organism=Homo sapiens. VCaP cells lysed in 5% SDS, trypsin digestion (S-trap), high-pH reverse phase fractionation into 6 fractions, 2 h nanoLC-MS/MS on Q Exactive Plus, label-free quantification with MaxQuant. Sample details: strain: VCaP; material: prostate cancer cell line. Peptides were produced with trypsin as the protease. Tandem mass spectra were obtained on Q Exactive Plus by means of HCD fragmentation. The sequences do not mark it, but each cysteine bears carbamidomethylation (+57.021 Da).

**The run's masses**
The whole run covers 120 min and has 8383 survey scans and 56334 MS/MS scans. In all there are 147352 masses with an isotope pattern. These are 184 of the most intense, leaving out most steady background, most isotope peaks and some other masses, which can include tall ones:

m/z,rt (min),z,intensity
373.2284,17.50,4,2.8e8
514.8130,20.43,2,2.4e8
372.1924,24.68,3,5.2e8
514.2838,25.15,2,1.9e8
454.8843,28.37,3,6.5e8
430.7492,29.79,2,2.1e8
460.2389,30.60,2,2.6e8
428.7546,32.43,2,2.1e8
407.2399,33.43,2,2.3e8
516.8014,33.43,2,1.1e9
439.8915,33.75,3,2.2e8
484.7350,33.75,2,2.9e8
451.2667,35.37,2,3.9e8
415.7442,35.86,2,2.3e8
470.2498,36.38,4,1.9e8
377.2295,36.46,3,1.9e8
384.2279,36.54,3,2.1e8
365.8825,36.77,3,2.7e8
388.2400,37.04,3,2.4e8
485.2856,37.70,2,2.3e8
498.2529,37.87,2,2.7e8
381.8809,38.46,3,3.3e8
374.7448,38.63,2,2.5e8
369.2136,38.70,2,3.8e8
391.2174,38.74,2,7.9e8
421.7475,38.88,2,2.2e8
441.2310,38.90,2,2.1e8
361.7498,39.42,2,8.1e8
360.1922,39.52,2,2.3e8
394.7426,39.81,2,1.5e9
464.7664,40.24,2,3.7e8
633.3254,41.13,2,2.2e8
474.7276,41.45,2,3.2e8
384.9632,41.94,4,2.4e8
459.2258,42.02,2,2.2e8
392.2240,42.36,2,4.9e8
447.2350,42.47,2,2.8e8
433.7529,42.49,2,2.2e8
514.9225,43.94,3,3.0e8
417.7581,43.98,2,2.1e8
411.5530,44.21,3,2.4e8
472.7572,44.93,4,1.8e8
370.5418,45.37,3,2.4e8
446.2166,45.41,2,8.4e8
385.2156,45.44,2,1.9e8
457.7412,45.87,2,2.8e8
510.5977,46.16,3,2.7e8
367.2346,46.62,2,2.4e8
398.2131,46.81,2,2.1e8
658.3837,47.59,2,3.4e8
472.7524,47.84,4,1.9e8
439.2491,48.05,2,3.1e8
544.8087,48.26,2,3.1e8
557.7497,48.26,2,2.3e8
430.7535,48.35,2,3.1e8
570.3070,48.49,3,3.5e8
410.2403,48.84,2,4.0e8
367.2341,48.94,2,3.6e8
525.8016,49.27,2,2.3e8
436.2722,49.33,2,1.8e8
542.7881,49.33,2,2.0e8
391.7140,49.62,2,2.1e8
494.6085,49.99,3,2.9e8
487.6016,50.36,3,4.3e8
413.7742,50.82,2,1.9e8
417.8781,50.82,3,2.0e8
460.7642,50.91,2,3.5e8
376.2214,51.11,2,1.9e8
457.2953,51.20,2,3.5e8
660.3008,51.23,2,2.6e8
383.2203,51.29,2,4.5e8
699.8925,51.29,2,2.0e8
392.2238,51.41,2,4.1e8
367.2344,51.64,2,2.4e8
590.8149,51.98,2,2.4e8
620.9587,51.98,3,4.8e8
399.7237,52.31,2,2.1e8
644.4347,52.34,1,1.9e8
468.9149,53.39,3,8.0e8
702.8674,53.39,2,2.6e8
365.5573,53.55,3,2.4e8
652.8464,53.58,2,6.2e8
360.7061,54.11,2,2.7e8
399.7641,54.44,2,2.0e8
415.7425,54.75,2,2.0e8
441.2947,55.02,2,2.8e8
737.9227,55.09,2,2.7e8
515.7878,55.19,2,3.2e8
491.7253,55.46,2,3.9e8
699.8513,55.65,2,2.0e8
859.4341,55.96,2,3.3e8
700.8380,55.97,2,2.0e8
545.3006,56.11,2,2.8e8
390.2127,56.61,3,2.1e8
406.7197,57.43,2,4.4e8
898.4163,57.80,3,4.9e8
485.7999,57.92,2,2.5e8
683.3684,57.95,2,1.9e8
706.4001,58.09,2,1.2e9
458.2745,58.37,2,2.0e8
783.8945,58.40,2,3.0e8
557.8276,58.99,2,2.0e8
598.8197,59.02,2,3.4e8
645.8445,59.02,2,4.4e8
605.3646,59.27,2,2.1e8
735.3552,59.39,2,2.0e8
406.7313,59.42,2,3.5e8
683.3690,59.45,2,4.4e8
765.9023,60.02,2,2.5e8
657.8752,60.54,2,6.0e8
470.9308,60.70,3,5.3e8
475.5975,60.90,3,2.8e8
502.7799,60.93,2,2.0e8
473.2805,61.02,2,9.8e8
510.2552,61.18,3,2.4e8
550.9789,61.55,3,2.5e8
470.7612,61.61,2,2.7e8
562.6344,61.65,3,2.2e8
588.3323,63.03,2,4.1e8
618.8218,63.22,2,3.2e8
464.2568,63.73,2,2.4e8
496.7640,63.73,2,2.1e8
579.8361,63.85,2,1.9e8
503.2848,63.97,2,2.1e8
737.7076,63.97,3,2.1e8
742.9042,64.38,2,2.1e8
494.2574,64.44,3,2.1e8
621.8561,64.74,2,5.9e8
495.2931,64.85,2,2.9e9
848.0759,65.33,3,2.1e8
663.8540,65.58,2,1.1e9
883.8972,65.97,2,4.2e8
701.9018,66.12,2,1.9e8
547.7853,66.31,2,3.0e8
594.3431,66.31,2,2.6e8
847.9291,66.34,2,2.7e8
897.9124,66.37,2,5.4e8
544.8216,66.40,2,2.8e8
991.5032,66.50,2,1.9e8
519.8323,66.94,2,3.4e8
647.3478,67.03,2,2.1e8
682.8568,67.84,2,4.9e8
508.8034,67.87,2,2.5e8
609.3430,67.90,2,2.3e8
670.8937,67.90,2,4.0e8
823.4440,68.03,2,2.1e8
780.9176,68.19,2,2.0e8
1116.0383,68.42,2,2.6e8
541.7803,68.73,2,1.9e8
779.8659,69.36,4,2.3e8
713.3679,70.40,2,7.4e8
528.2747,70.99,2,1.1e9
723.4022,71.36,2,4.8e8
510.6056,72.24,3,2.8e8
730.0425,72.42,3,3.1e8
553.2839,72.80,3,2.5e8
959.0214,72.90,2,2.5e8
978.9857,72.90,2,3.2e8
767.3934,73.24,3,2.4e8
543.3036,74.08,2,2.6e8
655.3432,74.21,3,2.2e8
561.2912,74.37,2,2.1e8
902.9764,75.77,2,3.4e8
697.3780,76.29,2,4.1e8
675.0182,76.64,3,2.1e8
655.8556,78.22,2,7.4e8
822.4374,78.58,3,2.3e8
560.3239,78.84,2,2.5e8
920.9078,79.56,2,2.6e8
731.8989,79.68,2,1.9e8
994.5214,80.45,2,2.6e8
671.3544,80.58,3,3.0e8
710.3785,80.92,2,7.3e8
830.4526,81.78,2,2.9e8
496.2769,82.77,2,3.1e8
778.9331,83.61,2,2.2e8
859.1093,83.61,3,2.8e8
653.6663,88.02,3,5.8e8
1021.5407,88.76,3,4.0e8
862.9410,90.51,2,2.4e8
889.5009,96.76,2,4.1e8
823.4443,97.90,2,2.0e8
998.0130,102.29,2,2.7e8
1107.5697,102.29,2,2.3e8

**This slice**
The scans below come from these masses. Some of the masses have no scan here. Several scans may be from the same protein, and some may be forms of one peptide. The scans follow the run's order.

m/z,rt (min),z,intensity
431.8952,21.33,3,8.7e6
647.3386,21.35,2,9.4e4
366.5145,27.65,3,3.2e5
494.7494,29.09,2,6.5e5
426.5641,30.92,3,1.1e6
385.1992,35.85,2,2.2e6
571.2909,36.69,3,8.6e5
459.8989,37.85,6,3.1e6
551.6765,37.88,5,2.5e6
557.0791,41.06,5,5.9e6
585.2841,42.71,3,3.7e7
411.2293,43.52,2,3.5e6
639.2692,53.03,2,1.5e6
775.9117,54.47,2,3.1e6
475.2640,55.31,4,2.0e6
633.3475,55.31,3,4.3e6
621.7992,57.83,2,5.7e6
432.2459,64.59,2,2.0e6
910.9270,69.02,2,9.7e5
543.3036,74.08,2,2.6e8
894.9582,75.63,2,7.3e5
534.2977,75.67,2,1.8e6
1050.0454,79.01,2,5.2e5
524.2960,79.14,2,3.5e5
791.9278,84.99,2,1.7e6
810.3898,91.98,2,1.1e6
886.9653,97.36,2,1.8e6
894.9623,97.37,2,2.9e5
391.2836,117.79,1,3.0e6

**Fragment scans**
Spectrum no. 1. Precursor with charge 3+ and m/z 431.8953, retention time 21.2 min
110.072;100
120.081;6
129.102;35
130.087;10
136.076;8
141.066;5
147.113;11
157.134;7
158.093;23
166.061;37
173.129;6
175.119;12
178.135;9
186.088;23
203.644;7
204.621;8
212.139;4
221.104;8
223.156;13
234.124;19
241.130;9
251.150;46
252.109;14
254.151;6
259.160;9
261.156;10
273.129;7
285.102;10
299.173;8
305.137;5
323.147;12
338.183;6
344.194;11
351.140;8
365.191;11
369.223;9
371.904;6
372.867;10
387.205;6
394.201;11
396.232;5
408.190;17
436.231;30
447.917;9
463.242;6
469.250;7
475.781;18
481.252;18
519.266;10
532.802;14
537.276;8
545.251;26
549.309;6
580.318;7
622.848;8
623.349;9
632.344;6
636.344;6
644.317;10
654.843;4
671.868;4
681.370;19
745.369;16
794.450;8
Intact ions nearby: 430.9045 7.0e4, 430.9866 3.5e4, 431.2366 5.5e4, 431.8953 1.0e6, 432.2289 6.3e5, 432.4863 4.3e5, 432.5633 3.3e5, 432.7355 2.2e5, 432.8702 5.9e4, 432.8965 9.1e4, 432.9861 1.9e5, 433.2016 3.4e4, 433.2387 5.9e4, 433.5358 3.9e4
Annotation: [(147.113, "y1"), (261.156, "y2"), (408.190, "y3"), (545.251, "y4"), (273.129, "y4²⁺"), (644.317, "y5"), (745.369, "y6"), (394.201, "y10³⁺"), (251.150, "b2"), (365.191, "b3"), (436.231, "b4"), (549.309, "b5"), (129.102, "y1-H2O"), (130.087, "y1-NH3"), (344.194, "y3-CH4SO"), (481.252, "y4-CH4SO"), (241.130, "y4-CH4SO²⁺"), (580.318, "y5-CH4SO"), (681.370, "y6-CH4SO"), (794.450, "y7-CH4SO"), (632.344, "b6-H2O"), (223.156, "a2"), (299.173, "internal NAI"), (323.147, "internal HNA"), (338.183, "internal TVH"), (110.072, "immonium H")]
Candidates, best first:
#1 IHNAITVHM[Oxidation]NK, 0.99
Protein: Protein PALS1 (PALS1, Q8N3R9)

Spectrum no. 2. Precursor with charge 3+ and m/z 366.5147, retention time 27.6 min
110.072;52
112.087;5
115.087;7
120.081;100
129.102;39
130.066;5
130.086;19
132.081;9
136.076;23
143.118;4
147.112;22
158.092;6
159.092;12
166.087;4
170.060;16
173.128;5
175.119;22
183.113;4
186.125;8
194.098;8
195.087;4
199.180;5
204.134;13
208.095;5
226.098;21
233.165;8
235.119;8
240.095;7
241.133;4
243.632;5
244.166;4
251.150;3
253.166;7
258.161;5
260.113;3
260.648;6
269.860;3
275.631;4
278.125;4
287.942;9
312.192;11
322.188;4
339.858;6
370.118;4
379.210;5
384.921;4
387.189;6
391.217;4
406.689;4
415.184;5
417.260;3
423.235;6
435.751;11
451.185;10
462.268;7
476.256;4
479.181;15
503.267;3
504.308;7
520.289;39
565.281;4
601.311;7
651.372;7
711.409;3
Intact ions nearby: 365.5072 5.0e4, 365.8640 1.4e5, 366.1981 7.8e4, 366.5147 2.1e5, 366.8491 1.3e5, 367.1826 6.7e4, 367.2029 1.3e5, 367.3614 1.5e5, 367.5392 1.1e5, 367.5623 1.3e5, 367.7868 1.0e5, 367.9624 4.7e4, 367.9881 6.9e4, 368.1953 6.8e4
Annotation: [(175.119, "y1"), (322.188, "y2"), (423.235, "y3"), (520.289, "y4"), (260.648, "y4²⁺"), (195.087, "b2"), (479.181, "b4"), (240.095, "b4²⁺"), (158.092, "y1-NH3"), (503.267, "y4-NH3"), (278.125, "b3-CH4SO"), (415.184, "b4-CH4SO"), (451.185, "a4"), (110.072, "immonium H"), (112.087, "immonium R-NH3"), (120.081, "immonium F")]
Candidates, best first:
#1 HGM[Oxidation]HVPTFR, 0.99
Protein: Sestrin-1 (SESN1, Q9Y6P5)

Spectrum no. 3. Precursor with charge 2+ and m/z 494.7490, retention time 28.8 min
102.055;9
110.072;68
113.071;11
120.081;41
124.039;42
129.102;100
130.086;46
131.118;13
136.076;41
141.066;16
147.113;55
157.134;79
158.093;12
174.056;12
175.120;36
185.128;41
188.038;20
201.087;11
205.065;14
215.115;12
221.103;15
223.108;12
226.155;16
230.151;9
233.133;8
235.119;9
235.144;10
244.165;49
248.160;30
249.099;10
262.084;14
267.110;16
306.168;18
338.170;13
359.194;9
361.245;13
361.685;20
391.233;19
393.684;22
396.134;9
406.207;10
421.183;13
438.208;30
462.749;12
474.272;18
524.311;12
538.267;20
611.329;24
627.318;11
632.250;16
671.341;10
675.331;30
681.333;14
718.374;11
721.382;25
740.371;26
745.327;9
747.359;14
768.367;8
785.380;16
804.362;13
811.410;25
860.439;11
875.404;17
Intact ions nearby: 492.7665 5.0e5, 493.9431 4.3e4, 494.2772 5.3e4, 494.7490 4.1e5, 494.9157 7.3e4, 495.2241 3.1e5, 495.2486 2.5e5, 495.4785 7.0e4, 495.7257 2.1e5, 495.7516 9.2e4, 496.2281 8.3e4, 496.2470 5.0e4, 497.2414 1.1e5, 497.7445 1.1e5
Annotation: [(147.113, "y1"), (244.165, "y2"), (391.233, "y3"), (538.267, "y4"), (675.331, "y5"), (338.170, "y5²⁺"), (804.362, "y6"), (875.404, "y7"), (438.208, "y7²⁺"), (185.128, "b2"), (745.327, "b6"), (129.102, "y1-H2O"), (130.086, "y1-NH3"), (226.155, "y2-H2O"), (474.272, "y4-CH4SO"), (611.329, "y5-CH4SO"), (306.168, "y5-CH4SO²⁺"), (740.371, "y6-CH4SO"), (393.684, "y6-H2O²⁺"), (811.410, "y7-CH4SO"), (406.207, "y7-CH4SO²⁺"), (681.333, "b6-CH4SO"), (157.134, "a2"), (462.749, "parent-CH4SO²⁺"), (102.055, "immonium E"), (110.072, "immonium H"), (120.081, "immonium F")]
Candidates, best first:
#1 LAEHM[Oxidation]FPK, 0.99
Protein: Armadillo repeat-containing X-linked protein 3 (ARMCX3, Q9UH62)
Further peaks fit a co-eluting peptide: GM[Oxidation]NM[Oxidation]YLTK/2 at m/z 495.22, with b2 205.065, y2 248.160, y3 361.245, y4 524.311, y5 671.341, y6 785.380

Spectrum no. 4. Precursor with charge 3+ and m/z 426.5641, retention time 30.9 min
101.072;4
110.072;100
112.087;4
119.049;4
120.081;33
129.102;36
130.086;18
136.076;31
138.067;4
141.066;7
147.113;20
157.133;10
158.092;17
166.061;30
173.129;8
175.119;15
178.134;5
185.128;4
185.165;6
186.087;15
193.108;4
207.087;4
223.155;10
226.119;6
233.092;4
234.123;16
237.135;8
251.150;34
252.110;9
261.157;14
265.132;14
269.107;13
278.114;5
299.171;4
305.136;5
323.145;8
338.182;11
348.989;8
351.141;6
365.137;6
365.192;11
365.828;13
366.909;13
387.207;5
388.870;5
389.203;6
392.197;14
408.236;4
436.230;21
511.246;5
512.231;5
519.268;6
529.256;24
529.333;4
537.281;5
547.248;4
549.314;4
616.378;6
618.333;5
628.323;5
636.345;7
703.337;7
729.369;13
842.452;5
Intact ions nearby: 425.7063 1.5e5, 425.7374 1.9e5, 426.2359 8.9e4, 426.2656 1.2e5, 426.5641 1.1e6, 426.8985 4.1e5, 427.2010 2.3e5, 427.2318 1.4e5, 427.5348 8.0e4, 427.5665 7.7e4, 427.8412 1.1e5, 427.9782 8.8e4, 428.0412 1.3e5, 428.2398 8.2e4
Against scan 1, this peptide measures about 15.99 Da lighter. Recurring here: scan 1's b2, b3, b4, b5, y1 and y2. Moved by the same mass, divided by the ion's charge: that scan's y3 to 392.197, y4 to 529.256, y4²⁺ to 265.132, y5 to 628.323, y6 to 729.369.
Annotation: [(147.113, "y1"), (261.157, "y2"), (392.197, "y3"), (529.256, "y4"), (265.132, "y4²⁺"), (628.323, "y5"), (729.369, "y6"), (842.452, "y7"), (388.870, "y10³⁺"), (251.150, "b2"), (365.192, "b3"), (436.230, "b4"), (549.314, "b5"), (129.102, "y1-H2O"), (130.086, "y1-NH3"), (511.246, "y4-H2O"), (512.231, "y4-NH3"), (223.155, "a2"), (408.236, "a4"), (157.133, "internal AI-CO"), (158.092, "internal NA-CO"), (185.128, "internal AI"), (186.087, "internal NA"), (237.135, "internal VH"), (252.110, "internal HN"), (269.107, "internal HM"), (299.171, "internal NAI"), (323.145, "internal HNA"), (338.182, "internal TVH"), (110.072, "immonium H"), (389.203, "y10³⁺ 13C")]
Candidates, best first:
#1 IHNAITVHMNK, 0.99
Protein: Protein PALS1 (PALS1, Q8N3R9)

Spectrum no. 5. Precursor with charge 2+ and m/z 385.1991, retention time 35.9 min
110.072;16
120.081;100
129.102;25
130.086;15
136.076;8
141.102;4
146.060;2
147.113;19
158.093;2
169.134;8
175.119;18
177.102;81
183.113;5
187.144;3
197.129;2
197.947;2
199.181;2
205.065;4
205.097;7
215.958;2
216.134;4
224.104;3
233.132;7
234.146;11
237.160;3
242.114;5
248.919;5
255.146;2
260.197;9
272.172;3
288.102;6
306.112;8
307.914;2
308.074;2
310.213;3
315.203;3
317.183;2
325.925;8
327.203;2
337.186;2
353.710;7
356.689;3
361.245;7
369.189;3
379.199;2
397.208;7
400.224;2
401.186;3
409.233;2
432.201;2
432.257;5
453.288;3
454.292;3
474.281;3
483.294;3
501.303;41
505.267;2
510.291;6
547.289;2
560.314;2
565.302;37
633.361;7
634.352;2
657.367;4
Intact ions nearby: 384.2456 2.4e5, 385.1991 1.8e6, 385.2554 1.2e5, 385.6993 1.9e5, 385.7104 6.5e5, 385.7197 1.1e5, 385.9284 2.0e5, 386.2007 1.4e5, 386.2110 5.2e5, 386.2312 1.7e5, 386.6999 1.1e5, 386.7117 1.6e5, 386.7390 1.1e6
Annotation: [(147.113, "y1"), (260.197, "y2"), (361.245, "y3"), (565.302, "y5"), (356.689, "y6²⁺"), (205.097, "b2"), (129.102, "y1-H2O"), (130.086, "y1-NH3"), (501.303, "y5-CH4SO"), (547.289, "y5-H2O"), (177.102, "a2"), (205.065, "internal GM[Oxidation]"), (288.102, "internal GM[Oxidation]T-H2O"), (306.112, "internal GM[Oxidation]T"), (120.081, "immonium F")]
Candidates, best first:
#1 GFGM[Oxidation]TLK, 0.99
Protein: Cap-specific mRNA (nucleoside-2'-O-)-methyltransferase 1 (CMTR1, Q8N1G2)

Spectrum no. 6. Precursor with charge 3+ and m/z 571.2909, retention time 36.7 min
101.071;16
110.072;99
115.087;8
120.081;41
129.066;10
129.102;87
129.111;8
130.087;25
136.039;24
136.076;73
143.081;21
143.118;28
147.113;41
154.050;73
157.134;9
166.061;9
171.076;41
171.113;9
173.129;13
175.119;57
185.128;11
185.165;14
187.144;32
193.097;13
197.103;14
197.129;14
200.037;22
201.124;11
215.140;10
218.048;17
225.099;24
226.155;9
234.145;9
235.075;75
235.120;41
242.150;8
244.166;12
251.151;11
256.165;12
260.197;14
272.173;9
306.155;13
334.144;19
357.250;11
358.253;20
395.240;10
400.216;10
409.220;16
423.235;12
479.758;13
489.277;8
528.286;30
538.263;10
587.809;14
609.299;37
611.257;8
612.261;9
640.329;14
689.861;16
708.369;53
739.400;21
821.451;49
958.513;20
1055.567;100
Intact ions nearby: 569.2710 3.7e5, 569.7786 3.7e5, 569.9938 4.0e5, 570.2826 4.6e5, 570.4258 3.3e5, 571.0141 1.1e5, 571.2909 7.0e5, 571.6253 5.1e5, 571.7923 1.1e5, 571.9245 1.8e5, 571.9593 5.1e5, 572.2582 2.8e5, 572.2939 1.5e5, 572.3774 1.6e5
Annotation: [(175.119, "y1"), (409.220, "y3"), (538.263, "y4"), (609.299, "y5"), (708.369, "y6"), (821.451, "y7"), (958.513, "y8"), (479.758, "y8²⁺"), (1055.567, "y9"), (528.286, "y9²⁺"), (640.329, "y11²⁺"), (689.861, "y12²⁺"), (739.400, "y13²⁺"), (235.075, "b2"), (334.144, "b3"), (587.809, "b11²⁺"), (171.076, "b2-CH4SO"), (143.118, "internal VA-CO"), (171.113, "internal VA"), (197.103, "internal SH-CO"), (225.099, "internal SH"), (235.120, "internal HP"), (251.151, "internal HL"), (423.235, "internal VVSH"), (110.072, "immonium H"), (136.076, "immonium Y")]
Candidates, best first:
#1 SM[Oxidation]VVSHPHLVAEAYR, 0.99
Protein: Speckle-type POZ protein (SPOP, O43791)

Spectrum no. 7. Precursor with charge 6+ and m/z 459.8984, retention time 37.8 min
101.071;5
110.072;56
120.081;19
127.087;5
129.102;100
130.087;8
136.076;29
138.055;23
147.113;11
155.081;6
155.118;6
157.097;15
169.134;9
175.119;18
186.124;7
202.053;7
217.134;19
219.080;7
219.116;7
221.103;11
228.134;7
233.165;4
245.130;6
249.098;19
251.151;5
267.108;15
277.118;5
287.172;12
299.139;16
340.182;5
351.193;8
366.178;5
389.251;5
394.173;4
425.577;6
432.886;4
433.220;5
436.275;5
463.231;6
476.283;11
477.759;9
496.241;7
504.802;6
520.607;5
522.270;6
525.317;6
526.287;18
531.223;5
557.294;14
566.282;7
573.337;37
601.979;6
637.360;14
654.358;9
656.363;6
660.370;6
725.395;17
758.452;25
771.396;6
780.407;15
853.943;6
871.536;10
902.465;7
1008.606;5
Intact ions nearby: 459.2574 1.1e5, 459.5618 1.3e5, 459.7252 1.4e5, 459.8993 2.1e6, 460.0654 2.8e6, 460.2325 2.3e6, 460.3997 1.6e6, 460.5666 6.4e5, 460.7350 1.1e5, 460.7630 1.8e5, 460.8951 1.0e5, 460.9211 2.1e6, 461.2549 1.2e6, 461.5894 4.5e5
Annotation: [(175.119, "y1"), (389.251, "y3"), (476.283, "y4"), (573.337, "y5"), (287.172, "y5²⁺"), (758.452, "y7"), (871.536, "y8"), (436.275, "y8²⁺"), (1008.606, "y9"), (504.802, "y9²⁺"), (637.360, "y11²⁺"), (780.407, "y15²⁺"), (520.607, "y15³⁺"), (853.943, "y16²⁺"), (902.465, "y17²⁺"), (601.979, "y17³⁺"), (157.097, "b2"), (228.134, "b3"), (186.124, "y3-H2O²⁺"), (771.396, "y15-H2O²⁺"), (522.270, "b6-CH4SO"), (129.102, "a2"), (217.134, "internal PF-CO"), (219.080, "internal AM[Oxidation]"), (245.130, "internal PF"), (249.098, "internal EH-H2O"), (251.151, "internal HI"), (267.108, "internal EH"), (366.178, "internal VEH"), (463.231, "internal PVEH"), (531.223, "internal PFGGGN[Deamidated]"), (101.071, "immonium Q"), (110.072, "immonium H"), (120.081, "immonium F")]
Candidates, best first:
#1 GVAM[Oxidation]NPVEHPFGGGN[Deamidated]HQHIGKPSTIR, 0.90
Protein: Large ribosomal subunit protein uL2 (RPL8, P62917)

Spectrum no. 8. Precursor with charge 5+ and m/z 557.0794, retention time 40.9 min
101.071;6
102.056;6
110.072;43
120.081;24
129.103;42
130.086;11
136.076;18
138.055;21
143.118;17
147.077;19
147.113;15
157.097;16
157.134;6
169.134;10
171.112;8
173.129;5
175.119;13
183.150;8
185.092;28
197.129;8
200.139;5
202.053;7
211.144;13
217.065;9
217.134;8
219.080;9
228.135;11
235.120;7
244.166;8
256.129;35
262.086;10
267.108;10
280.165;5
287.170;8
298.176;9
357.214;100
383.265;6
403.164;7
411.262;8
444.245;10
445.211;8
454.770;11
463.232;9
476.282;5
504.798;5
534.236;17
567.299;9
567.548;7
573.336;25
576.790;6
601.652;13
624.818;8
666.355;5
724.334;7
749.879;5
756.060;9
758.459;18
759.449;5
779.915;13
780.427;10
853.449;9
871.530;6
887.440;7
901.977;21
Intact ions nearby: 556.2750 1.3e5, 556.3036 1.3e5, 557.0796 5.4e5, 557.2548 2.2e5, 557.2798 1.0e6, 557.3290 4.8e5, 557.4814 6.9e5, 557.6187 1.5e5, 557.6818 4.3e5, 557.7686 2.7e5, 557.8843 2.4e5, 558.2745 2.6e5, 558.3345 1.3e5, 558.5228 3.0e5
Annotation: [(175.119, "y1"), (476.282, "y4"), (573.336, "y5"), (287.170, "y5²⁺"), (758.459, "y7"), (871.530, "y8"), (504.798, "y9²⁺"), (779.915, "y15²⁺"), (853.449, "y16²⁺"), (901.977, "y17²⁺"), (601.652, "y17³⁺"), (185.092, "b2"), (256.129, "b3"), (403.164, "b4"), (157.097, "a2"), (228.135, "a3"), (463.232, "internal PVEH"), (101.071, "immonium Q"), (102.056, "immonium E"), (110.072, "immonium H"), (120.081, "immonium F")]
Candidates, best first:
#1 [Formyl]-GVAM[Oxidation]NPVEHPFGGGNHQHIGKPSTIR, 0.35
Protein: Large ribosomal subunit protein uL2 (RPL8, P62917), if the peptide is right

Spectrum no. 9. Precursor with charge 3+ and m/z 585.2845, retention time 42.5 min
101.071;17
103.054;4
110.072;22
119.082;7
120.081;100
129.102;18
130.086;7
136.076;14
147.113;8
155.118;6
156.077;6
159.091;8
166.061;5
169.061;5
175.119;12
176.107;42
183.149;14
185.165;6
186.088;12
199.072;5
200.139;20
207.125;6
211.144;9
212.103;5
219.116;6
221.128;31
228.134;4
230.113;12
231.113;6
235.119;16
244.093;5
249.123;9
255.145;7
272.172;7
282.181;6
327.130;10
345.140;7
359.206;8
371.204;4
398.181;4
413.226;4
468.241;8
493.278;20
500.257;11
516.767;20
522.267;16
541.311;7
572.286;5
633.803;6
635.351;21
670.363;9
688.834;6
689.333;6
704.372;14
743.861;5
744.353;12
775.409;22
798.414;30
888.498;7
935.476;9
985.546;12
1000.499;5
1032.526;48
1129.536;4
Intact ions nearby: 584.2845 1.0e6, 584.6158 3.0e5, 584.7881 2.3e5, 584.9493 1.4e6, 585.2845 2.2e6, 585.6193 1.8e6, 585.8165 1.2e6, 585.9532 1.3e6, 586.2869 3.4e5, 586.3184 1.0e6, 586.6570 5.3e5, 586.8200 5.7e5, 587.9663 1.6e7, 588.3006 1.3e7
Annotation: [(175.119, "y1"), (413.226, "y3"), (500.257, "y4"), (670.363, "y6"), (1000.499, "y9"), (1129.536, "y10"), (633.803, "y11²⁺"), (228.134, "b2"), (200.139, "a2"), (110.072, "immonium H"), (159.091, "immonium W")]
Candidates, best first:
#1 NIIM[Oxidation]HEGSWGISHTR, 0.90
Protein: GPI ethanolamine phosphate transferase 1 (PIGN, O95427)
Further peaks fit a co-eluting peptide: FTQDTQPHYIYSPR/3 at m/z 584.95, with b2 249.123, y2 272.172, y3 359.206, y4 522.267, y5 635.351, y6 798.414, y7 935.476, y8 1032.526

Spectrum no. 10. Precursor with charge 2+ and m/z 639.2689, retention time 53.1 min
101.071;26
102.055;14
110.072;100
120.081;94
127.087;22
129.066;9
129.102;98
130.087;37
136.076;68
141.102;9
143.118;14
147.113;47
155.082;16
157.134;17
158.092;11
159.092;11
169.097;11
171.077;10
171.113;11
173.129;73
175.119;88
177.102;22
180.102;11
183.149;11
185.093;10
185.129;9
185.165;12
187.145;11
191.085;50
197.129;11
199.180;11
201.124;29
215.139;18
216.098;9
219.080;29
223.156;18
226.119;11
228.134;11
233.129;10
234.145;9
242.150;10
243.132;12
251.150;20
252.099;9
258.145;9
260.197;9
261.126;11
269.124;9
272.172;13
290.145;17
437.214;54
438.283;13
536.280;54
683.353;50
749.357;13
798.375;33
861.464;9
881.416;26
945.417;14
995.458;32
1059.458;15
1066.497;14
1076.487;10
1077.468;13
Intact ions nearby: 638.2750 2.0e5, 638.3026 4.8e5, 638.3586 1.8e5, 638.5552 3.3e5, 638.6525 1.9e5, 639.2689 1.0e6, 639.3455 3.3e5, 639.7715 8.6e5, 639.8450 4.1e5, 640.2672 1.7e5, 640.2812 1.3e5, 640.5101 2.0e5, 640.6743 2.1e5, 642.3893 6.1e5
Annotation: [(175.119, "y1"), (290.145, "y2"), (437.214, "y3"), (536.280, "y4"), (683.353, "y5"), (798.375, "y6"), (945.417, "y7"), (1059.458, "y8"), (219.080, "b2"), (158.092, "y1-NH3"), (881.416, "y7-CH4SO"), (995.458, "y8-CH4SO"), (1066.497, "y9-CH4SO"), (155.082, "b2-CH4SO"), (269.124, "b3-CH4SO"), (191.085, "a2"), (120.081, "immonium F")]
Candidates, best first:
#1 M[Oxidation]ANM[Oxidation]DFVFDR, 0.99
Protein: Cap-specific mRNA (nucleoside-2'-O-)-methyltransferase 1 (CMTR1, Q8N1G2)

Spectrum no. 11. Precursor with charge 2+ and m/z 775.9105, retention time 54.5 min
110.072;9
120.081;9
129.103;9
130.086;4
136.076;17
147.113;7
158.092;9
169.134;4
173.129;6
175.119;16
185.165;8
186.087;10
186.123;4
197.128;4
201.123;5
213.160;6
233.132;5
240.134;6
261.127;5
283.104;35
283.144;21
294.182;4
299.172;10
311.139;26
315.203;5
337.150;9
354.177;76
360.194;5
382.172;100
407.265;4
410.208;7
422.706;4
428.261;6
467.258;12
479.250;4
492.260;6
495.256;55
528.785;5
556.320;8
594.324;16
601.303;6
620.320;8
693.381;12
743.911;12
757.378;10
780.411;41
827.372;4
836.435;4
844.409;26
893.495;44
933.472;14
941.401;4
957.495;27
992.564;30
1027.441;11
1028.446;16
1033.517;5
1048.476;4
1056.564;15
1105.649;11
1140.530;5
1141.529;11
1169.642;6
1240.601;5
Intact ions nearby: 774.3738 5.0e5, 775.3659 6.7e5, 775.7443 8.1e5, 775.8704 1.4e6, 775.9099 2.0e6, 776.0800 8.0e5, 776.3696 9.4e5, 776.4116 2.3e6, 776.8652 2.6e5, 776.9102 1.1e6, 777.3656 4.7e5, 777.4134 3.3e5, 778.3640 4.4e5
Annotation: [(175.119, "y1"), (492.260, "y4"), (620.320, "y5"), (757.378, "y6"), (844.409, "y7"), (422.706, "y7²⁺"), (957.495, "y8"), (479.250, "y8²⁺"), (1056.564, "y9"), (528.785, "y9²⁺"), (1169.642, "y10"), (283.104, "b3"), (382.172, "b4"), (495.256, "b5"), (594.324, "b6"), (158.092, "y1-NH3"), (428.261, "y4-CH4SO"), (556.320, "y5-CH4SO"), (693.381, "y6-CH4SO"), (780.411, "y7-CH4SO"), (893.495, "y8-CH4SO"), (992.564, "y9-CH4SO"), (1105.649, "y10-CH4SO"), (354.177, "a4"), (467.258, "a5"), (743.911, "parent-CH4SO²⁺"), (299.172, "internal QAV"), (110.072, "immonium H")]
Candidates, best first:
#1 [Gln->pyro-Glu]-QGNVLVISHQAVM[Oxidation]R, 0.99
Protein: 6-phosphofructo-2-kinase/fructose-2,6-bisphosphatase 2 (PFKFB2, O60825)

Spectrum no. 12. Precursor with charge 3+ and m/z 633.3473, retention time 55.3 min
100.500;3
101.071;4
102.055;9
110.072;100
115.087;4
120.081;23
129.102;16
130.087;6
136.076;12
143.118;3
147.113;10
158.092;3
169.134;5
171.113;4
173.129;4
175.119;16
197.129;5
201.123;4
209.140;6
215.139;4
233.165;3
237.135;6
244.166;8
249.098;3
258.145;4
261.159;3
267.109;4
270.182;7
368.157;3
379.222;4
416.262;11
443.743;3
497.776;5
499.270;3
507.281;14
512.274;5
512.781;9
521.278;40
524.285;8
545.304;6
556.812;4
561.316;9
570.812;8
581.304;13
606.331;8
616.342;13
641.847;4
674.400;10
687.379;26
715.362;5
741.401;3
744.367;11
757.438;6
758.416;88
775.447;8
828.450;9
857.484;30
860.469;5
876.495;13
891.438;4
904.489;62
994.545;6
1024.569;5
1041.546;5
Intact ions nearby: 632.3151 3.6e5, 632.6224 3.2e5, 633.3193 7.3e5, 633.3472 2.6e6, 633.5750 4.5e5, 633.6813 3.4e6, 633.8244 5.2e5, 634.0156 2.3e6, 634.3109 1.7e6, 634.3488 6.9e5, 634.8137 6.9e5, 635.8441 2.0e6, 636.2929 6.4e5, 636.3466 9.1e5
Annotation: [(175.119, "y1"), (416.262, "y4"), (545.304, "y5"), (616.342, "y6"), (687.379, "y7"), (758.416, "y8"), (857.484, "y9"), (994.545, "y10"), (497.776, "y10²⁺"), (561.316, "b5"), (674.400, "b6"), (775.447, "b7"), (904.489, "b8"), (1041.546, "b9"), (521.278, "b9²⁺"), (570.812, "b10²⁺"), (606.331, "b11²⁺"), (641.847, "b12²⁺"), (158.092, "y1-NH3"), (757.438, "b7-H2O"), (379.222, "b7-H2O²⁺"), (443.743, "b8-H2O²⁺"), (512.274, "b9-H2O²⁺"), (876.495, "a8"), (143.118, "internal VA-CO"), (171.113, "internal VA"), (173.129, "internal TV-CO"), (197.129, "internal LT-H2O"), (201.123, "internal TV"), (209.140, "internal HV-CO"), (215.139, "internal LT"), (237.135, "internal HV"), (249.098, "internal EH-H2O"), (258.145, "internal GTV"), (267.109, "internal EH"), (368.157, "internal TEH"), (102.055, "immonium E"), (110.072, "immonium H"), (120.081, "immonium F")]
Candidates, best first:
#1 RFGTVLTEHVAAAELGAR, 0.99
Protein: 5-hydroxymethyl-dUMP N-hydrolase (DNPH1, O43598)

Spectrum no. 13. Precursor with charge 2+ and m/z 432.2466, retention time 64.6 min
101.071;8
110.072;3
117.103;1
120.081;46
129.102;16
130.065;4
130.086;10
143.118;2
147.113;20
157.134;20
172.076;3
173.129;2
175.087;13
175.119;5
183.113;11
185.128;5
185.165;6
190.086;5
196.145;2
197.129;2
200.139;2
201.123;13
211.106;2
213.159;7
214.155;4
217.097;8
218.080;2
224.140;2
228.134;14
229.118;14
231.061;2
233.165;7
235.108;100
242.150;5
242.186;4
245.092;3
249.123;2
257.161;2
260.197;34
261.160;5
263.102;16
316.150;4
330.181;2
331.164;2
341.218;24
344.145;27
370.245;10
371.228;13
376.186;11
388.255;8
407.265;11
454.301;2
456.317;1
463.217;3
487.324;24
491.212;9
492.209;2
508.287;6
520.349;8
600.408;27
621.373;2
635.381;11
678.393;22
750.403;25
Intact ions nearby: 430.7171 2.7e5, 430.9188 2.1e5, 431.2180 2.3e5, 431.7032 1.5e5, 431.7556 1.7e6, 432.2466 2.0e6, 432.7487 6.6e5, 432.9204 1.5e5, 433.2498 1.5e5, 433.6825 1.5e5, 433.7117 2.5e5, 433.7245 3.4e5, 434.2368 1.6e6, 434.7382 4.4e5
Annotation: [(147.113, "y1"), (260.197, "y2"), (407.265, "y3"), (520.349, "y4"), (635.381, "y5"), (750.403, "y6"), (229.118, "b2"), (344.145, "b3"), (129.102, "y1-H2O"), (130.086, "y1-NH3"), (242.186, "y2-H2O"), (211.106, "b2-H2O"), (201.123, "a2"), (316.150, "a3"), (376.186, "internal DLF"), (491.212, "internal DDLF"), (120.081, "immonium F")]
Candidates, best first:
#1 LDDLFLK, 0.99
Protein: Leucine-rich PPR motif-containing protein, mitochondrial (LRPPRC, P42704)

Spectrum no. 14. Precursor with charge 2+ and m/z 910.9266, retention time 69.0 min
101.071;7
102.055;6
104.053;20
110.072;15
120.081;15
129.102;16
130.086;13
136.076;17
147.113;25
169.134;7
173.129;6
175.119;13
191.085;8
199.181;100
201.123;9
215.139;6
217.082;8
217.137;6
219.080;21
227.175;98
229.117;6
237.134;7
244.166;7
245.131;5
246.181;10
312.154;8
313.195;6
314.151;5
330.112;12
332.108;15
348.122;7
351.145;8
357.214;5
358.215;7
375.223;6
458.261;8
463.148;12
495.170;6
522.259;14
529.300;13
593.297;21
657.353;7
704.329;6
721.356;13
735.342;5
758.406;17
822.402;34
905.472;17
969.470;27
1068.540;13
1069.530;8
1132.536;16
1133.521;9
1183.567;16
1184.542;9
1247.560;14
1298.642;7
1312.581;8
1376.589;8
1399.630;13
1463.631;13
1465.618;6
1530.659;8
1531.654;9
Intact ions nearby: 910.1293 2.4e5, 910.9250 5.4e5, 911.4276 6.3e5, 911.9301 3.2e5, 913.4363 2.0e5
Annotation: [(147.113, "y1"), (246.181, "y2"), (375.223, "y3"), (522.259, "y4"), (593.297, "y5"), (721.356, "y6"), (822.402, "y7"), (969.470, "y8"), (1132.536, "y9"), (1247.560, "y10"), (1463.631, "y12"), (227.175, "b2"), (358.215, "b3"), (129.102, "y1-H2O"), (130.086, "y1-NH3"), (357.214, "y3-H2O"), (458.261, "y4-CH4SO"), (529.300, "y5-CH4SO"), (657.353, "y6-CH4SO"), (704.329, "y6-NH3"), (758.406, "y7-CH4SO"), (905.472, "y8-CH4SO"), (1068.540, "y9-CH4SO"), (1183.567, "y10-CH4SO"), (1399.630, "y12-CH4SO"), (199.181, "a2"), (191.085, "internal MS-CO"), (201.123, "internal EV-CO"), (217.082, "internal SE"), (217.137, "internal LM-CO"), (219.080, "internal MS"), (229.117, "internal EV"), (245.131, "internal LM"), (330.112, "internal MSE-H2O"), (332.108, "internal SED"), (348.122, "internal MSE"), (463.148, "internal MSED"), (495.170, "internal SEDY"), (101.071, "immonium Q"), (102.055, "immonium E"), (104.053, "immonium M"), (120.081, "immonium F"), (136.076, "immonium Y")]
Candidates, best first:
#1 LLMSEDYFTQAM[Oxidation]EVK, 0.99
Protein: Leucine-rich PPR motif-containing protein, mitochondrial (LRPPRC, P42704)

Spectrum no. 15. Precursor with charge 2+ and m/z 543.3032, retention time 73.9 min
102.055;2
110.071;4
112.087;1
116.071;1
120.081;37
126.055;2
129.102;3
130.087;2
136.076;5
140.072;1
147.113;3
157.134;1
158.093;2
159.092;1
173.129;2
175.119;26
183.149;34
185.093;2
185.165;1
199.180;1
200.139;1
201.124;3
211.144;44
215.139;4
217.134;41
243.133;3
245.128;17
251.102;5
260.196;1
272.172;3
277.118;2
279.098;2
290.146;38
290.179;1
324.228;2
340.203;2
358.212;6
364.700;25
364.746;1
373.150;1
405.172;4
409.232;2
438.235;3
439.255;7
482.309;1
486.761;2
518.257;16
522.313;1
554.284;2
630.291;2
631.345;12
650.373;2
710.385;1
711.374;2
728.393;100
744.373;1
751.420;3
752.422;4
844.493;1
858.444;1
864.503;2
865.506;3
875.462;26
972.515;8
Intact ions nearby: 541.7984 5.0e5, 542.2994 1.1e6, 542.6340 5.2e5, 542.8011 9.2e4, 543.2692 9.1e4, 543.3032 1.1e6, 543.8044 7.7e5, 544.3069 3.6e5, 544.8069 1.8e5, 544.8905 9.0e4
Annotation: [(175.119, "y1"), (290.146, "y2"), (405.172, "y3"), (518.257, "y4"), (631.345, "y5"), (728.393, "y6"), (364.700, "y6²⁺"), (875.462, "y7"), (438.235, "y7²⁺"), (972.515, "y8"), (486.761, "y8²⁺"), (211.144, "b2"), (358.212, "b3"), (158.093, "y1-NH3"), (710.385, "y6-H2O"), (711.374, "y6-NH3"), (340.203, "b3-H2O"), (183.149, "a2"), (217.134, "internal PF-CO"), (245.128, "internal PF"), (324.228, "internal PII"), (439.255, "internal PIID"), (554.284, "internal PIIDD"), (112.087, "immonium R-NH3"), (120.081, "immonium F")]
Candidates, best first:
#1 LPFPIIDDR, 0.99
Protein: Peroxiredoxin-6 (PRDX6, P30041)
Further peaks fit a co-eluting peptide: QTFEAAILTQLHPR/3 at m/z 542.30, with y2 272.172, y3 409.232, y4 522.313, y5 650.373, y6 751.420, y7 864.503

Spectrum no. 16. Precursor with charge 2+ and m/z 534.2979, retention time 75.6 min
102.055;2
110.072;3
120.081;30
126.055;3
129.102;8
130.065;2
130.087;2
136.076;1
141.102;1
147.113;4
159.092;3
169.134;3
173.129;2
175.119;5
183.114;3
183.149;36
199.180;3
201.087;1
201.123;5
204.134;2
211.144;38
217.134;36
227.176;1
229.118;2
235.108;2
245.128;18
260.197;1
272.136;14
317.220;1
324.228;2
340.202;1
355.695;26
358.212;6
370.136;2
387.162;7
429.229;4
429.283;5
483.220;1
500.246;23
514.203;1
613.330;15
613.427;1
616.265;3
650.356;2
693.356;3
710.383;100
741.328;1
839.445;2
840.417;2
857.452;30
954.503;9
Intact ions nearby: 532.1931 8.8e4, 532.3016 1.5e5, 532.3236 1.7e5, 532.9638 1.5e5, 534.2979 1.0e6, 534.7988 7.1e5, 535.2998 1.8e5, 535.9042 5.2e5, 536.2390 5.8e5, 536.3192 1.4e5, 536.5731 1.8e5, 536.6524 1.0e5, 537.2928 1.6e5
Against scan 15, the neutral mass is about 18.01 Da lighter. The peaks in common include scan 15's b2, b3 and y1. Moved by the same mass: scan 15's y2 to 272.136, y3 to 387.162, y4 to 500.246, y5 to 613.330, y6 to 710.383.
Annotation: [(175.119, "y1"), (272.136, "y2"), (387.162, "y3"), (500.246, "y4"), (613.330, "y5"), (710.383, "y6"), (355.695, "y6²⁺"), (857.452, "y7"), (429.229, "y7²⁺"), (954.503, "y8"), (211.144, "b2"), (358.212, "b3"), (370.136, "y3-NH3"), (483.220, "y4-NH3"), (693.356, "y6-NH3"), (839.445, "y7-H2O"), (840.417, "y7-NH3"), (340.202, "b3-H2O"), (183.149, "a2"), (199.180, "internal II-CO"), (201.123, "internal ID-CO"), (217.134, "internal PF-CO"), (227.176, "internal II"), (229.118, "internal ID"), (245.128, "internal PF"), (324.228, "internal PII"), (120.081, "immonium F")]
Candidates, best first:
#1 LPFPIIDD[Dehydrated]R, 0.90
Protein: Peroxiredoxin-6 (PRDX6, P30041)

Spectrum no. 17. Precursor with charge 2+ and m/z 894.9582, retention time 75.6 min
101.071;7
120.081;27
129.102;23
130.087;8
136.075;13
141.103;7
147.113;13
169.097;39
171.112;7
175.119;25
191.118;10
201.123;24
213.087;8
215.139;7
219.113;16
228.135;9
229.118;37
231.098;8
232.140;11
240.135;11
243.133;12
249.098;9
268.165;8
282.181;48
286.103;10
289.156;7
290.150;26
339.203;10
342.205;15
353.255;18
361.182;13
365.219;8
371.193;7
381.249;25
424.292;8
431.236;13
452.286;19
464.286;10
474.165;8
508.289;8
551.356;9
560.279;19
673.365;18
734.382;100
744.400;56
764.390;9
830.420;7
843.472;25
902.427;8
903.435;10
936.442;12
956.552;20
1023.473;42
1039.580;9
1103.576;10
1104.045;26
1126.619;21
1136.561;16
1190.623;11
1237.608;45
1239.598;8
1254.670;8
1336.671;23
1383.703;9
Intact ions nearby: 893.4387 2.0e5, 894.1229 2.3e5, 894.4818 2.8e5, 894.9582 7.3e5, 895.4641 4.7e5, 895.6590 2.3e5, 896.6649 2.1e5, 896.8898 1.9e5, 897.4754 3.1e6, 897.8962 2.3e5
Annotation: [(175.119, "y1"), (232.140, "y2"), (431.236, "y4"), (560.279, "y5"), (673.365, "y6"), (744.400, "y7"), (843.472, "y8"), (956.552, "y9"), (1190.623, "y11"), (229.118, "b2"), (342.205, "b3"), (1126.619, "y11-CH4SO"), (201.123, "a2"), (371.193, "internal IEQ"), (101.071, "immonium Q")]
Candidates, best first:
#1 DLIEQSM[Oxidation]LVALEQAGR, 0.99
Protein: OTU domain-containing protein 7B (OTUD7B, Q6GQQ9)
Further peaks fit a co-eluting peptide: VAPALVTLSSDPEFSVR/2 at m/z 894.49, with b2 171.112, b3 268.165, b4 339.203, b5 452.286, y4 508.289, b6 551.356, y6 734.382, y8 936.442, y9 1023.473, y10 1136.561, y11 1237.608, y12 1336.671

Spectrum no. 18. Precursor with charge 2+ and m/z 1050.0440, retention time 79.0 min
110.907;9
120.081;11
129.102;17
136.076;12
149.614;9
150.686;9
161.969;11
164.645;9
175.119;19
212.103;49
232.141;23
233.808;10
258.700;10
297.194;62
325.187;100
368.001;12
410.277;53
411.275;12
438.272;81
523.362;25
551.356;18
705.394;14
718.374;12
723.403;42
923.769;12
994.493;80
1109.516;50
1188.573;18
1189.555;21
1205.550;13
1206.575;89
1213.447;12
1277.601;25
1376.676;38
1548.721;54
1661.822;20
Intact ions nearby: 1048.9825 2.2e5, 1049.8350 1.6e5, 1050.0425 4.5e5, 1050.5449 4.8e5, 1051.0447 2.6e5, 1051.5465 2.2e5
Annotation: [(175.119, "y1"), (232.141, "y2"), (718.374, "y7"), (994.493, "y9"), (1109.516, "y10"), (1206.575, "y11"), (1277.601, "y12"), (1376.676, "y13"), (1548.721, "y15"), (1661.822, "y16"), (212.103, "b3"), (325.187, "b4"), (438.272, "b5"), (551.356, "b6"), (723.403, "b8"), (1188.573, "y11-H2O"), (1189.555, "y11-NH3"), (705.394, "b8-H2O"), (297.194, "a4"), (410.277, "a5"), (523.362, "a6"), (120.081, "immonium F")]
Candidates, best first:
#1 PGGLLLGDVAPN[Deamidated]FEANTTVGR, 0.98
Protein: Peroxiredoxin-6 (PRDX6, P30041)

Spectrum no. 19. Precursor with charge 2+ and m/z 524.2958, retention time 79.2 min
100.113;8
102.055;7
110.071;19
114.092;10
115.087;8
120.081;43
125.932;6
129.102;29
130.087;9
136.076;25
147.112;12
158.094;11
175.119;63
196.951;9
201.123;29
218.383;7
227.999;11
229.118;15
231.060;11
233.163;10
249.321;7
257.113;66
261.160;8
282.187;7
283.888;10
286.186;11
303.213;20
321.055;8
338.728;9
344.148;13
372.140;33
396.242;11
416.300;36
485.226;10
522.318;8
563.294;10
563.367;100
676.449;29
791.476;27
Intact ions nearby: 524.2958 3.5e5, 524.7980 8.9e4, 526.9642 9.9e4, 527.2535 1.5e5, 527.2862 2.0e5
Annotation: [(175.119, "y1"), (303.213, "y2"), (416.300, "y3"), (563.367, "y4"), (282.187, "y4²⁺"), (676.449, "y5"), (338.728, "y5²⁺"), (791.476, "y6"), (396.242, "y6²⁺"), (257.113, "b2"), (372.140, "b3"), (485.226, "b4"), (158.094, "y1-NH3"), (286.186, "y2-NH3"), (114.092, "a1"), (229.118, "a2"), (344.148, "a3"), (231.060, "internal DD"), (233.163, "internal LF-CO"), (261.160, "internal LF"), (120.081, "immonium F")]
Candidates, best first:
#1 [Formyl]-LDDLFLKR, 0.90
Protein: Leucine-rich PPR motif-containing protein, mitochondrial (LRPPRC, P42704)

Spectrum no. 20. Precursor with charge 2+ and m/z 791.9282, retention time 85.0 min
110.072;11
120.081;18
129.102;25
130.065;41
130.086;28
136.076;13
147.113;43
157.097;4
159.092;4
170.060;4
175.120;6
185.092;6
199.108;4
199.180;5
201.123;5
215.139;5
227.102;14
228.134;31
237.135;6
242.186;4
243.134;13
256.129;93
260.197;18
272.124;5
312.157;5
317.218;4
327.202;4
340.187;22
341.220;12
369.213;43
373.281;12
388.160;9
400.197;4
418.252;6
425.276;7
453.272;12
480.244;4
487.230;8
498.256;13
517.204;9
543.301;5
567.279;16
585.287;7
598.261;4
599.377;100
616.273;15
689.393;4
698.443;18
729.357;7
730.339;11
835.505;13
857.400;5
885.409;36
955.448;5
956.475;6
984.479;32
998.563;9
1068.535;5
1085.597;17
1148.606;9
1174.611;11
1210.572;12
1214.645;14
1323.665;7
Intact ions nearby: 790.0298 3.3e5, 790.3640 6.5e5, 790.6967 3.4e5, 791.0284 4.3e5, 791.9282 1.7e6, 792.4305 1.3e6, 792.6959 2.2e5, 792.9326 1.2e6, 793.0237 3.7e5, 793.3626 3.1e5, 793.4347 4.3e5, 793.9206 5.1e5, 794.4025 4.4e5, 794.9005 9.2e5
Annotation: [(147.113, "y1"), (260.197, "y2"), (373.281, "y3"), (599.377, "y5"), (698.443, "y6"), (835.505, "y7"), (418.252, "y7²⁺"), (998.563, "y8"), (1085.597, "y9"), (543.301, "y9²⁺"), (1214.645, "y10"), (256.129, "b2"), (369.213, "b3"), (498.256, "b4"), (585.287, "b5"), (885.409, "b7"), (984.479, "b8"), (1210.572, "b10"), (1323.665, "b11"), (129.102, "y1-H2O"), (130.086, "y1-NH3"), (242.186, "y2-H2O"), (480.244, "b4-H2O"), (567.279, "b5-H2O"), (730.339, "b6-H2O"), (228.134, "a2"), (341.220, "a3"), (199.108, "internal PE-CO"), (215.139, "internal LE-CO"), (227.102, "internal PE"), (237.135, "internal HV"), (243.134, "internal LE"), (340.187, "internal PEL"), (388.160, "internal SYH"), (400.197, "internal YHV"), (453.272, "internal PELI"), (487.230, "internal SYHV"), (517.204, "internal ESYH"), (110.072, "immonium H"), (136.076, "immonium Y")]
Candidates, best first:
#1 [Formyl]-NLLESYHVPELIK, 0.90
Protein: Leucine-rich PPR motif-containing protein, mitochondrial (LRPPRC, P42704)

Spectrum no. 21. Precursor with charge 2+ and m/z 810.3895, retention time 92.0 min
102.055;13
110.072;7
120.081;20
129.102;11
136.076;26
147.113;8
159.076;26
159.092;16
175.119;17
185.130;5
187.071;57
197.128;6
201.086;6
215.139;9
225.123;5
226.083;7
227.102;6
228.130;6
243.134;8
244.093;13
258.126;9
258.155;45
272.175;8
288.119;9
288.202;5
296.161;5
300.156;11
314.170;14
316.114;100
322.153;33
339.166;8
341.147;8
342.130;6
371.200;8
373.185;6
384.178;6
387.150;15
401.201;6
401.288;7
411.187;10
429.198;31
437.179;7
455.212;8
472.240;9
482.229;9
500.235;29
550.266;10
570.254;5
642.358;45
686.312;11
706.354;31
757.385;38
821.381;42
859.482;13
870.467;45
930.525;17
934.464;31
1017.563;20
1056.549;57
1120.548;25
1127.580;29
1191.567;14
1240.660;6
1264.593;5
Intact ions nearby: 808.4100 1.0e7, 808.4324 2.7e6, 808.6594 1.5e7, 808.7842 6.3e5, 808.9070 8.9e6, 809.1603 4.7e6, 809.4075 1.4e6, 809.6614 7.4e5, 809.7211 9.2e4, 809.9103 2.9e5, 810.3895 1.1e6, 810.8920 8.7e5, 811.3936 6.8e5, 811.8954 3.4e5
Annotation: [(175.119, "y1"), (322.153, "y2"), (437.179, "y3"), (550.266, "y4"), (706.354, "y6"), (821.381, "y7"), (934.464, "y8"), (1120.548, "y9"), (1191.567, "y10"), (187.071, "b2"), (316.114, "b3"), (429.198, "b4"), (500.235, "b5"), (686.312, "b6"), (258.155, "y2-CH4SO"), (373.185, "y3-CH4SO"), (642.358, "y6-CH4SO"), (757.385, "y7-CH4SO"), (870.467, "y8-CH4SO"), (1056.549, "y9-CH4SO"), (1127.580, "y10-CH4SO"), (1240.660, "y11-CH4SO"), (482.229, "b5-H2O"), (159.076, "a2"), (288.119, "a3"), (401.201, "a4"), (472.240, "a5"), (185.130, "internal LA"), (201.086, "internal AE"), (215.139, "internal EL-CO"), (225.123, "internal EL-H2O"), (243.134, "internal EL"), (296.161, "internal AEL-H2O"), (314.170, "internal AEL"), (102.055, "immonium E"), (159.092, "immonium W")]
Candidates, best first:
#1 DAELAWIDGVLDM[Oxidation]R, 0.99
Protein: Cleavage and polyadenylation specificity factor subunit 2 (CPSF2, Q9P2I0)

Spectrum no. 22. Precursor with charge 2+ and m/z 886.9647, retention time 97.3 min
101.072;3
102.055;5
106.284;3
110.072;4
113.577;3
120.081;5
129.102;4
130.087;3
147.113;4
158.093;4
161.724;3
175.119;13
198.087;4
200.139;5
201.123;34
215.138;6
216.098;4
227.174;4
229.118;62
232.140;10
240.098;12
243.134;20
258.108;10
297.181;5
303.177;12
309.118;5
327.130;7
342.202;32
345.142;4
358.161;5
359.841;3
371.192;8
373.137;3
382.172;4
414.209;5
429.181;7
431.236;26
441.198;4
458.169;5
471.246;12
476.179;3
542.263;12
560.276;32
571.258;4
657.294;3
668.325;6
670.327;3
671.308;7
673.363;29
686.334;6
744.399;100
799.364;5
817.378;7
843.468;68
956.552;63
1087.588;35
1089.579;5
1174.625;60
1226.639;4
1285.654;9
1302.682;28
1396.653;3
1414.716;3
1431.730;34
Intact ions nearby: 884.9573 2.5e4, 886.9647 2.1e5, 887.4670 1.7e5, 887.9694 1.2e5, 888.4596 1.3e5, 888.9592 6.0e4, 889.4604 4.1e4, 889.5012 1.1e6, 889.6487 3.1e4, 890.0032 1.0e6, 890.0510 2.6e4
Compared with scan 17, the neutral mass is about 15.99 Da lighter. Shared peaks include that scan's y1, y2, y4, y5, y6, y7, y8 and y9. Shifted by that mass: that scan's y11 to 1174.625.
Annotation: [(175.119, "y1"), (232.140, "y2"), (303.177, "y3"), (431.236, "y4"), (560.276, "y5"), (673.363, "y6"), (744.399, "y7"), (843.468, "y8"), (956.552, "y9"), (1087.588, "y10"), (1174.625, "y11"), (1302.682, "y12"), (1431.730, "y13"), (229.118, "b2"), (342.202, "b3"), (471.246, "b4"), (686.334, "b6"), (817.378, "b7"), (158.093, "y1-NH3"), (414.209, "y4-NH3"), (542.263, "y5-H2O"), (1285.654, "y12-NH3"), (668.325, "b6-H2O"), (799.364, "b7-H2O"), (201.123, "a2"), (198.087, "internal QS-H2O"), (215.138, "internal IE-CO"), (216.098, "internal QS"), (227.174, "internal LI"), (240.098, "internal EQ-H2O"), (243.134, "internal IE"), (258.108, "internal EQ"), (327.130, "internal EQS-H2O"), (345.142, "internal EQS"), (371.192, "internal IEQ"), (476.179, "internal EQSM"), (101.072, "immonium Q"), (102.055, "immonium E")]
Candidates, best first:
#1 DLIEQSMLVALEQAGR, 0.99
Protein: OTU domain-containing protein 7B (OTUD7B, Q6GQQ9)

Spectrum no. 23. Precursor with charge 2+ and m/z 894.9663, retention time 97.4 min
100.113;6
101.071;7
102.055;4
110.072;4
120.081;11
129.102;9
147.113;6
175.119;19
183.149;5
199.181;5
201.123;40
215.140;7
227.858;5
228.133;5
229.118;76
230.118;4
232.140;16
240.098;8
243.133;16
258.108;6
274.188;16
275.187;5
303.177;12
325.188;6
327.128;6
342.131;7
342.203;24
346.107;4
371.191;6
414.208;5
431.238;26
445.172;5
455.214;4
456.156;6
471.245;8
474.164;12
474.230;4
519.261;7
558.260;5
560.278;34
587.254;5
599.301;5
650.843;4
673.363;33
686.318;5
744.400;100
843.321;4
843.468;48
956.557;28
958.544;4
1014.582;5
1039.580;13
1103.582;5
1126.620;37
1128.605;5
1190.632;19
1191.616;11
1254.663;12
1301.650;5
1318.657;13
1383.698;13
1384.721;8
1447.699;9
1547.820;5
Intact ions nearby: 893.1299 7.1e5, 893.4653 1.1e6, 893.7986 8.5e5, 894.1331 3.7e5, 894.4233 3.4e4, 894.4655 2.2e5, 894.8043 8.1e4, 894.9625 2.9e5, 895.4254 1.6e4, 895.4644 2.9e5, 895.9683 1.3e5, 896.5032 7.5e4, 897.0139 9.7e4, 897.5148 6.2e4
The same precursor as scan 17, but 22 min later. The peaks in common include scan 17's y2, y4, y5, y6, y7, y8, y9 and y11.
Annotation: [(175.119, "y1"), (232.140, "y2"), (303.177, "y3"), (431.238, "y4"), (560.278, "y5"), (673.363, "y6"), (744.400, "y7"), (843.468, "y8"), (956.557, "y9"), (1103.582, "y10"), (1190.632, "y11"), (229.118, "b2"), (342.203, "b3"), (471.245, "b4"), (599.301, "b5"), (414.208, "y4-NH3"), (1126.620, "y11-CH4SO"), (1301.650, "y12-NH3"), (650.843, "y12-H2O²⁺"), (201.123, "a2"), (215.140, "internal IE-CO"), (240.098, "internal EQ-H2O"), (243.133, "internal IE"), (258.108, "internal EQ"), (371.191, "internal IEQ"), (101.071, "immonium Q"), (102.055, "immonium E")]
Candidates, best first:
#1 DLIEQSM[Oxidation]LVALEQAGR, 0.99
Protein: OTU domain-containing protein 7B (OTUD7B, Q6GQQ9)

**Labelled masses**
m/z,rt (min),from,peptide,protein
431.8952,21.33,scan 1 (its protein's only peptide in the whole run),IHNAITVHM[Oxidation]NK,PALS1 (rests on one peptide)
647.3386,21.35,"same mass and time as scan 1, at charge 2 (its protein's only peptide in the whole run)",IHNAITVHM[Oxidation]NK,PALS1 (rests on one peptide)
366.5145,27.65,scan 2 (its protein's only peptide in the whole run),HGM[Oxidation]HVPTFR,SESN1 (rests on one peptide)
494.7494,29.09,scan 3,LAEHM[Oxidation]FPK,ARMCX3
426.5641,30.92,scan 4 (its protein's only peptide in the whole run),IHNAITVHMNK,PALS1 (rests on one peptide)
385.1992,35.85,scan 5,GFGM[Oxidation]TLK,CMTR1
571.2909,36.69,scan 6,SM[Oxidation]VVSHPHLVAEAYR,SPOP
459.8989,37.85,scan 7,GVAM[Oxidation]NPVEHPFGGGN[Deamidated]HQHIGKPSTIR,RPL8
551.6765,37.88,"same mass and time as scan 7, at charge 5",GVAM[Oxidation]NPVEHPFGGGN[Deamidated]HQHIGKPSTIR,RPL8
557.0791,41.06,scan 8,[Formyl]-GVAM[Oxidation]NPVEHPFGGGNHQHIGKPSTIR (only a guess),"RPL8, if the peptide is right"
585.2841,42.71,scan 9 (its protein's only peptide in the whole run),NIIM[Oxidation]HEGSWGISHTR,PIGN (rests on one peptide)
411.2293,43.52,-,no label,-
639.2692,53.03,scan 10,M[Oxidation]ANM[Oxidation]DFVFDR,CMTR1
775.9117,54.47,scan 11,[Gln->pyro-Glu]-QGNVLVISHQAVM[Oxidation]R,PFKFB2
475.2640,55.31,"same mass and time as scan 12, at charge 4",RFGTVLTEHVAAAELGAR,DNPH1
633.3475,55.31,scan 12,RFGTVLTEHVAAAELGAR,DNPH1
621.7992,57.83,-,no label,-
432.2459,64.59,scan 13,LDDLFLK,LRPPRC
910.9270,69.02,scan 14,LLMSEDYFTQAM[Oxidation]EVK,LRPPRC
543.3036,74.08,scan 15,LPFPIIDDR,PRDX6
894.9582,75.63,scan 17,DLIEQSM[Oxidation]LVALEQAGR,OTUD7B
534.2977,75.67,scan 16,LPFPIIDD[Dehydrated]R,PRDX6
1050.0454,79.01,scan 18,PGGLLLGDVAPN[Deamidated]FEANTTVGR,PRDX6
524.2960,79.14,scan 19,[Formyl]-LDDLFLKR,LRPPRC
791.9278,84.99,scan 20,[Formyl]-NLLESYHVPELIK,LRPPRC
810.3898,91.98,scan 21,DAELAWIDGVLDM[Oxidation]R,CPSF2
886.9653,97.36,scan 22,DLIEQSMLVALEQAGR,OTUD7B
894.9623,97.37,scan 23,DLIEQSM[Oxidation]LVALEQAGR,OTUD7B
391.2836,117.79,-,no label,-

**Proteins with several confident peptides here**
- Scans 5 and 10: 2 peptides of Cap-specific mRNA (nucleoside-2'-O-)-methyltransferase 1 (CMTR1, Q8N1G2). These scans cover residues 240-249 and 297-303 of its 835 residues.
- Scans 13, 14, 19 and 20: 4 peptides of Leucine-rich PPR motif-containing protein, mitochondrial (LRPPRC, P42704). These scans cover residues 628-640, 1076-1090 and 1351-1358 of its 1394 residues.
- Scans 15, 16 and 18: 2 peptides of Peroxiredoxin-6 (PRDX6, P30041). These scans cover residues 2-22 and 98-106 of its 224 residues.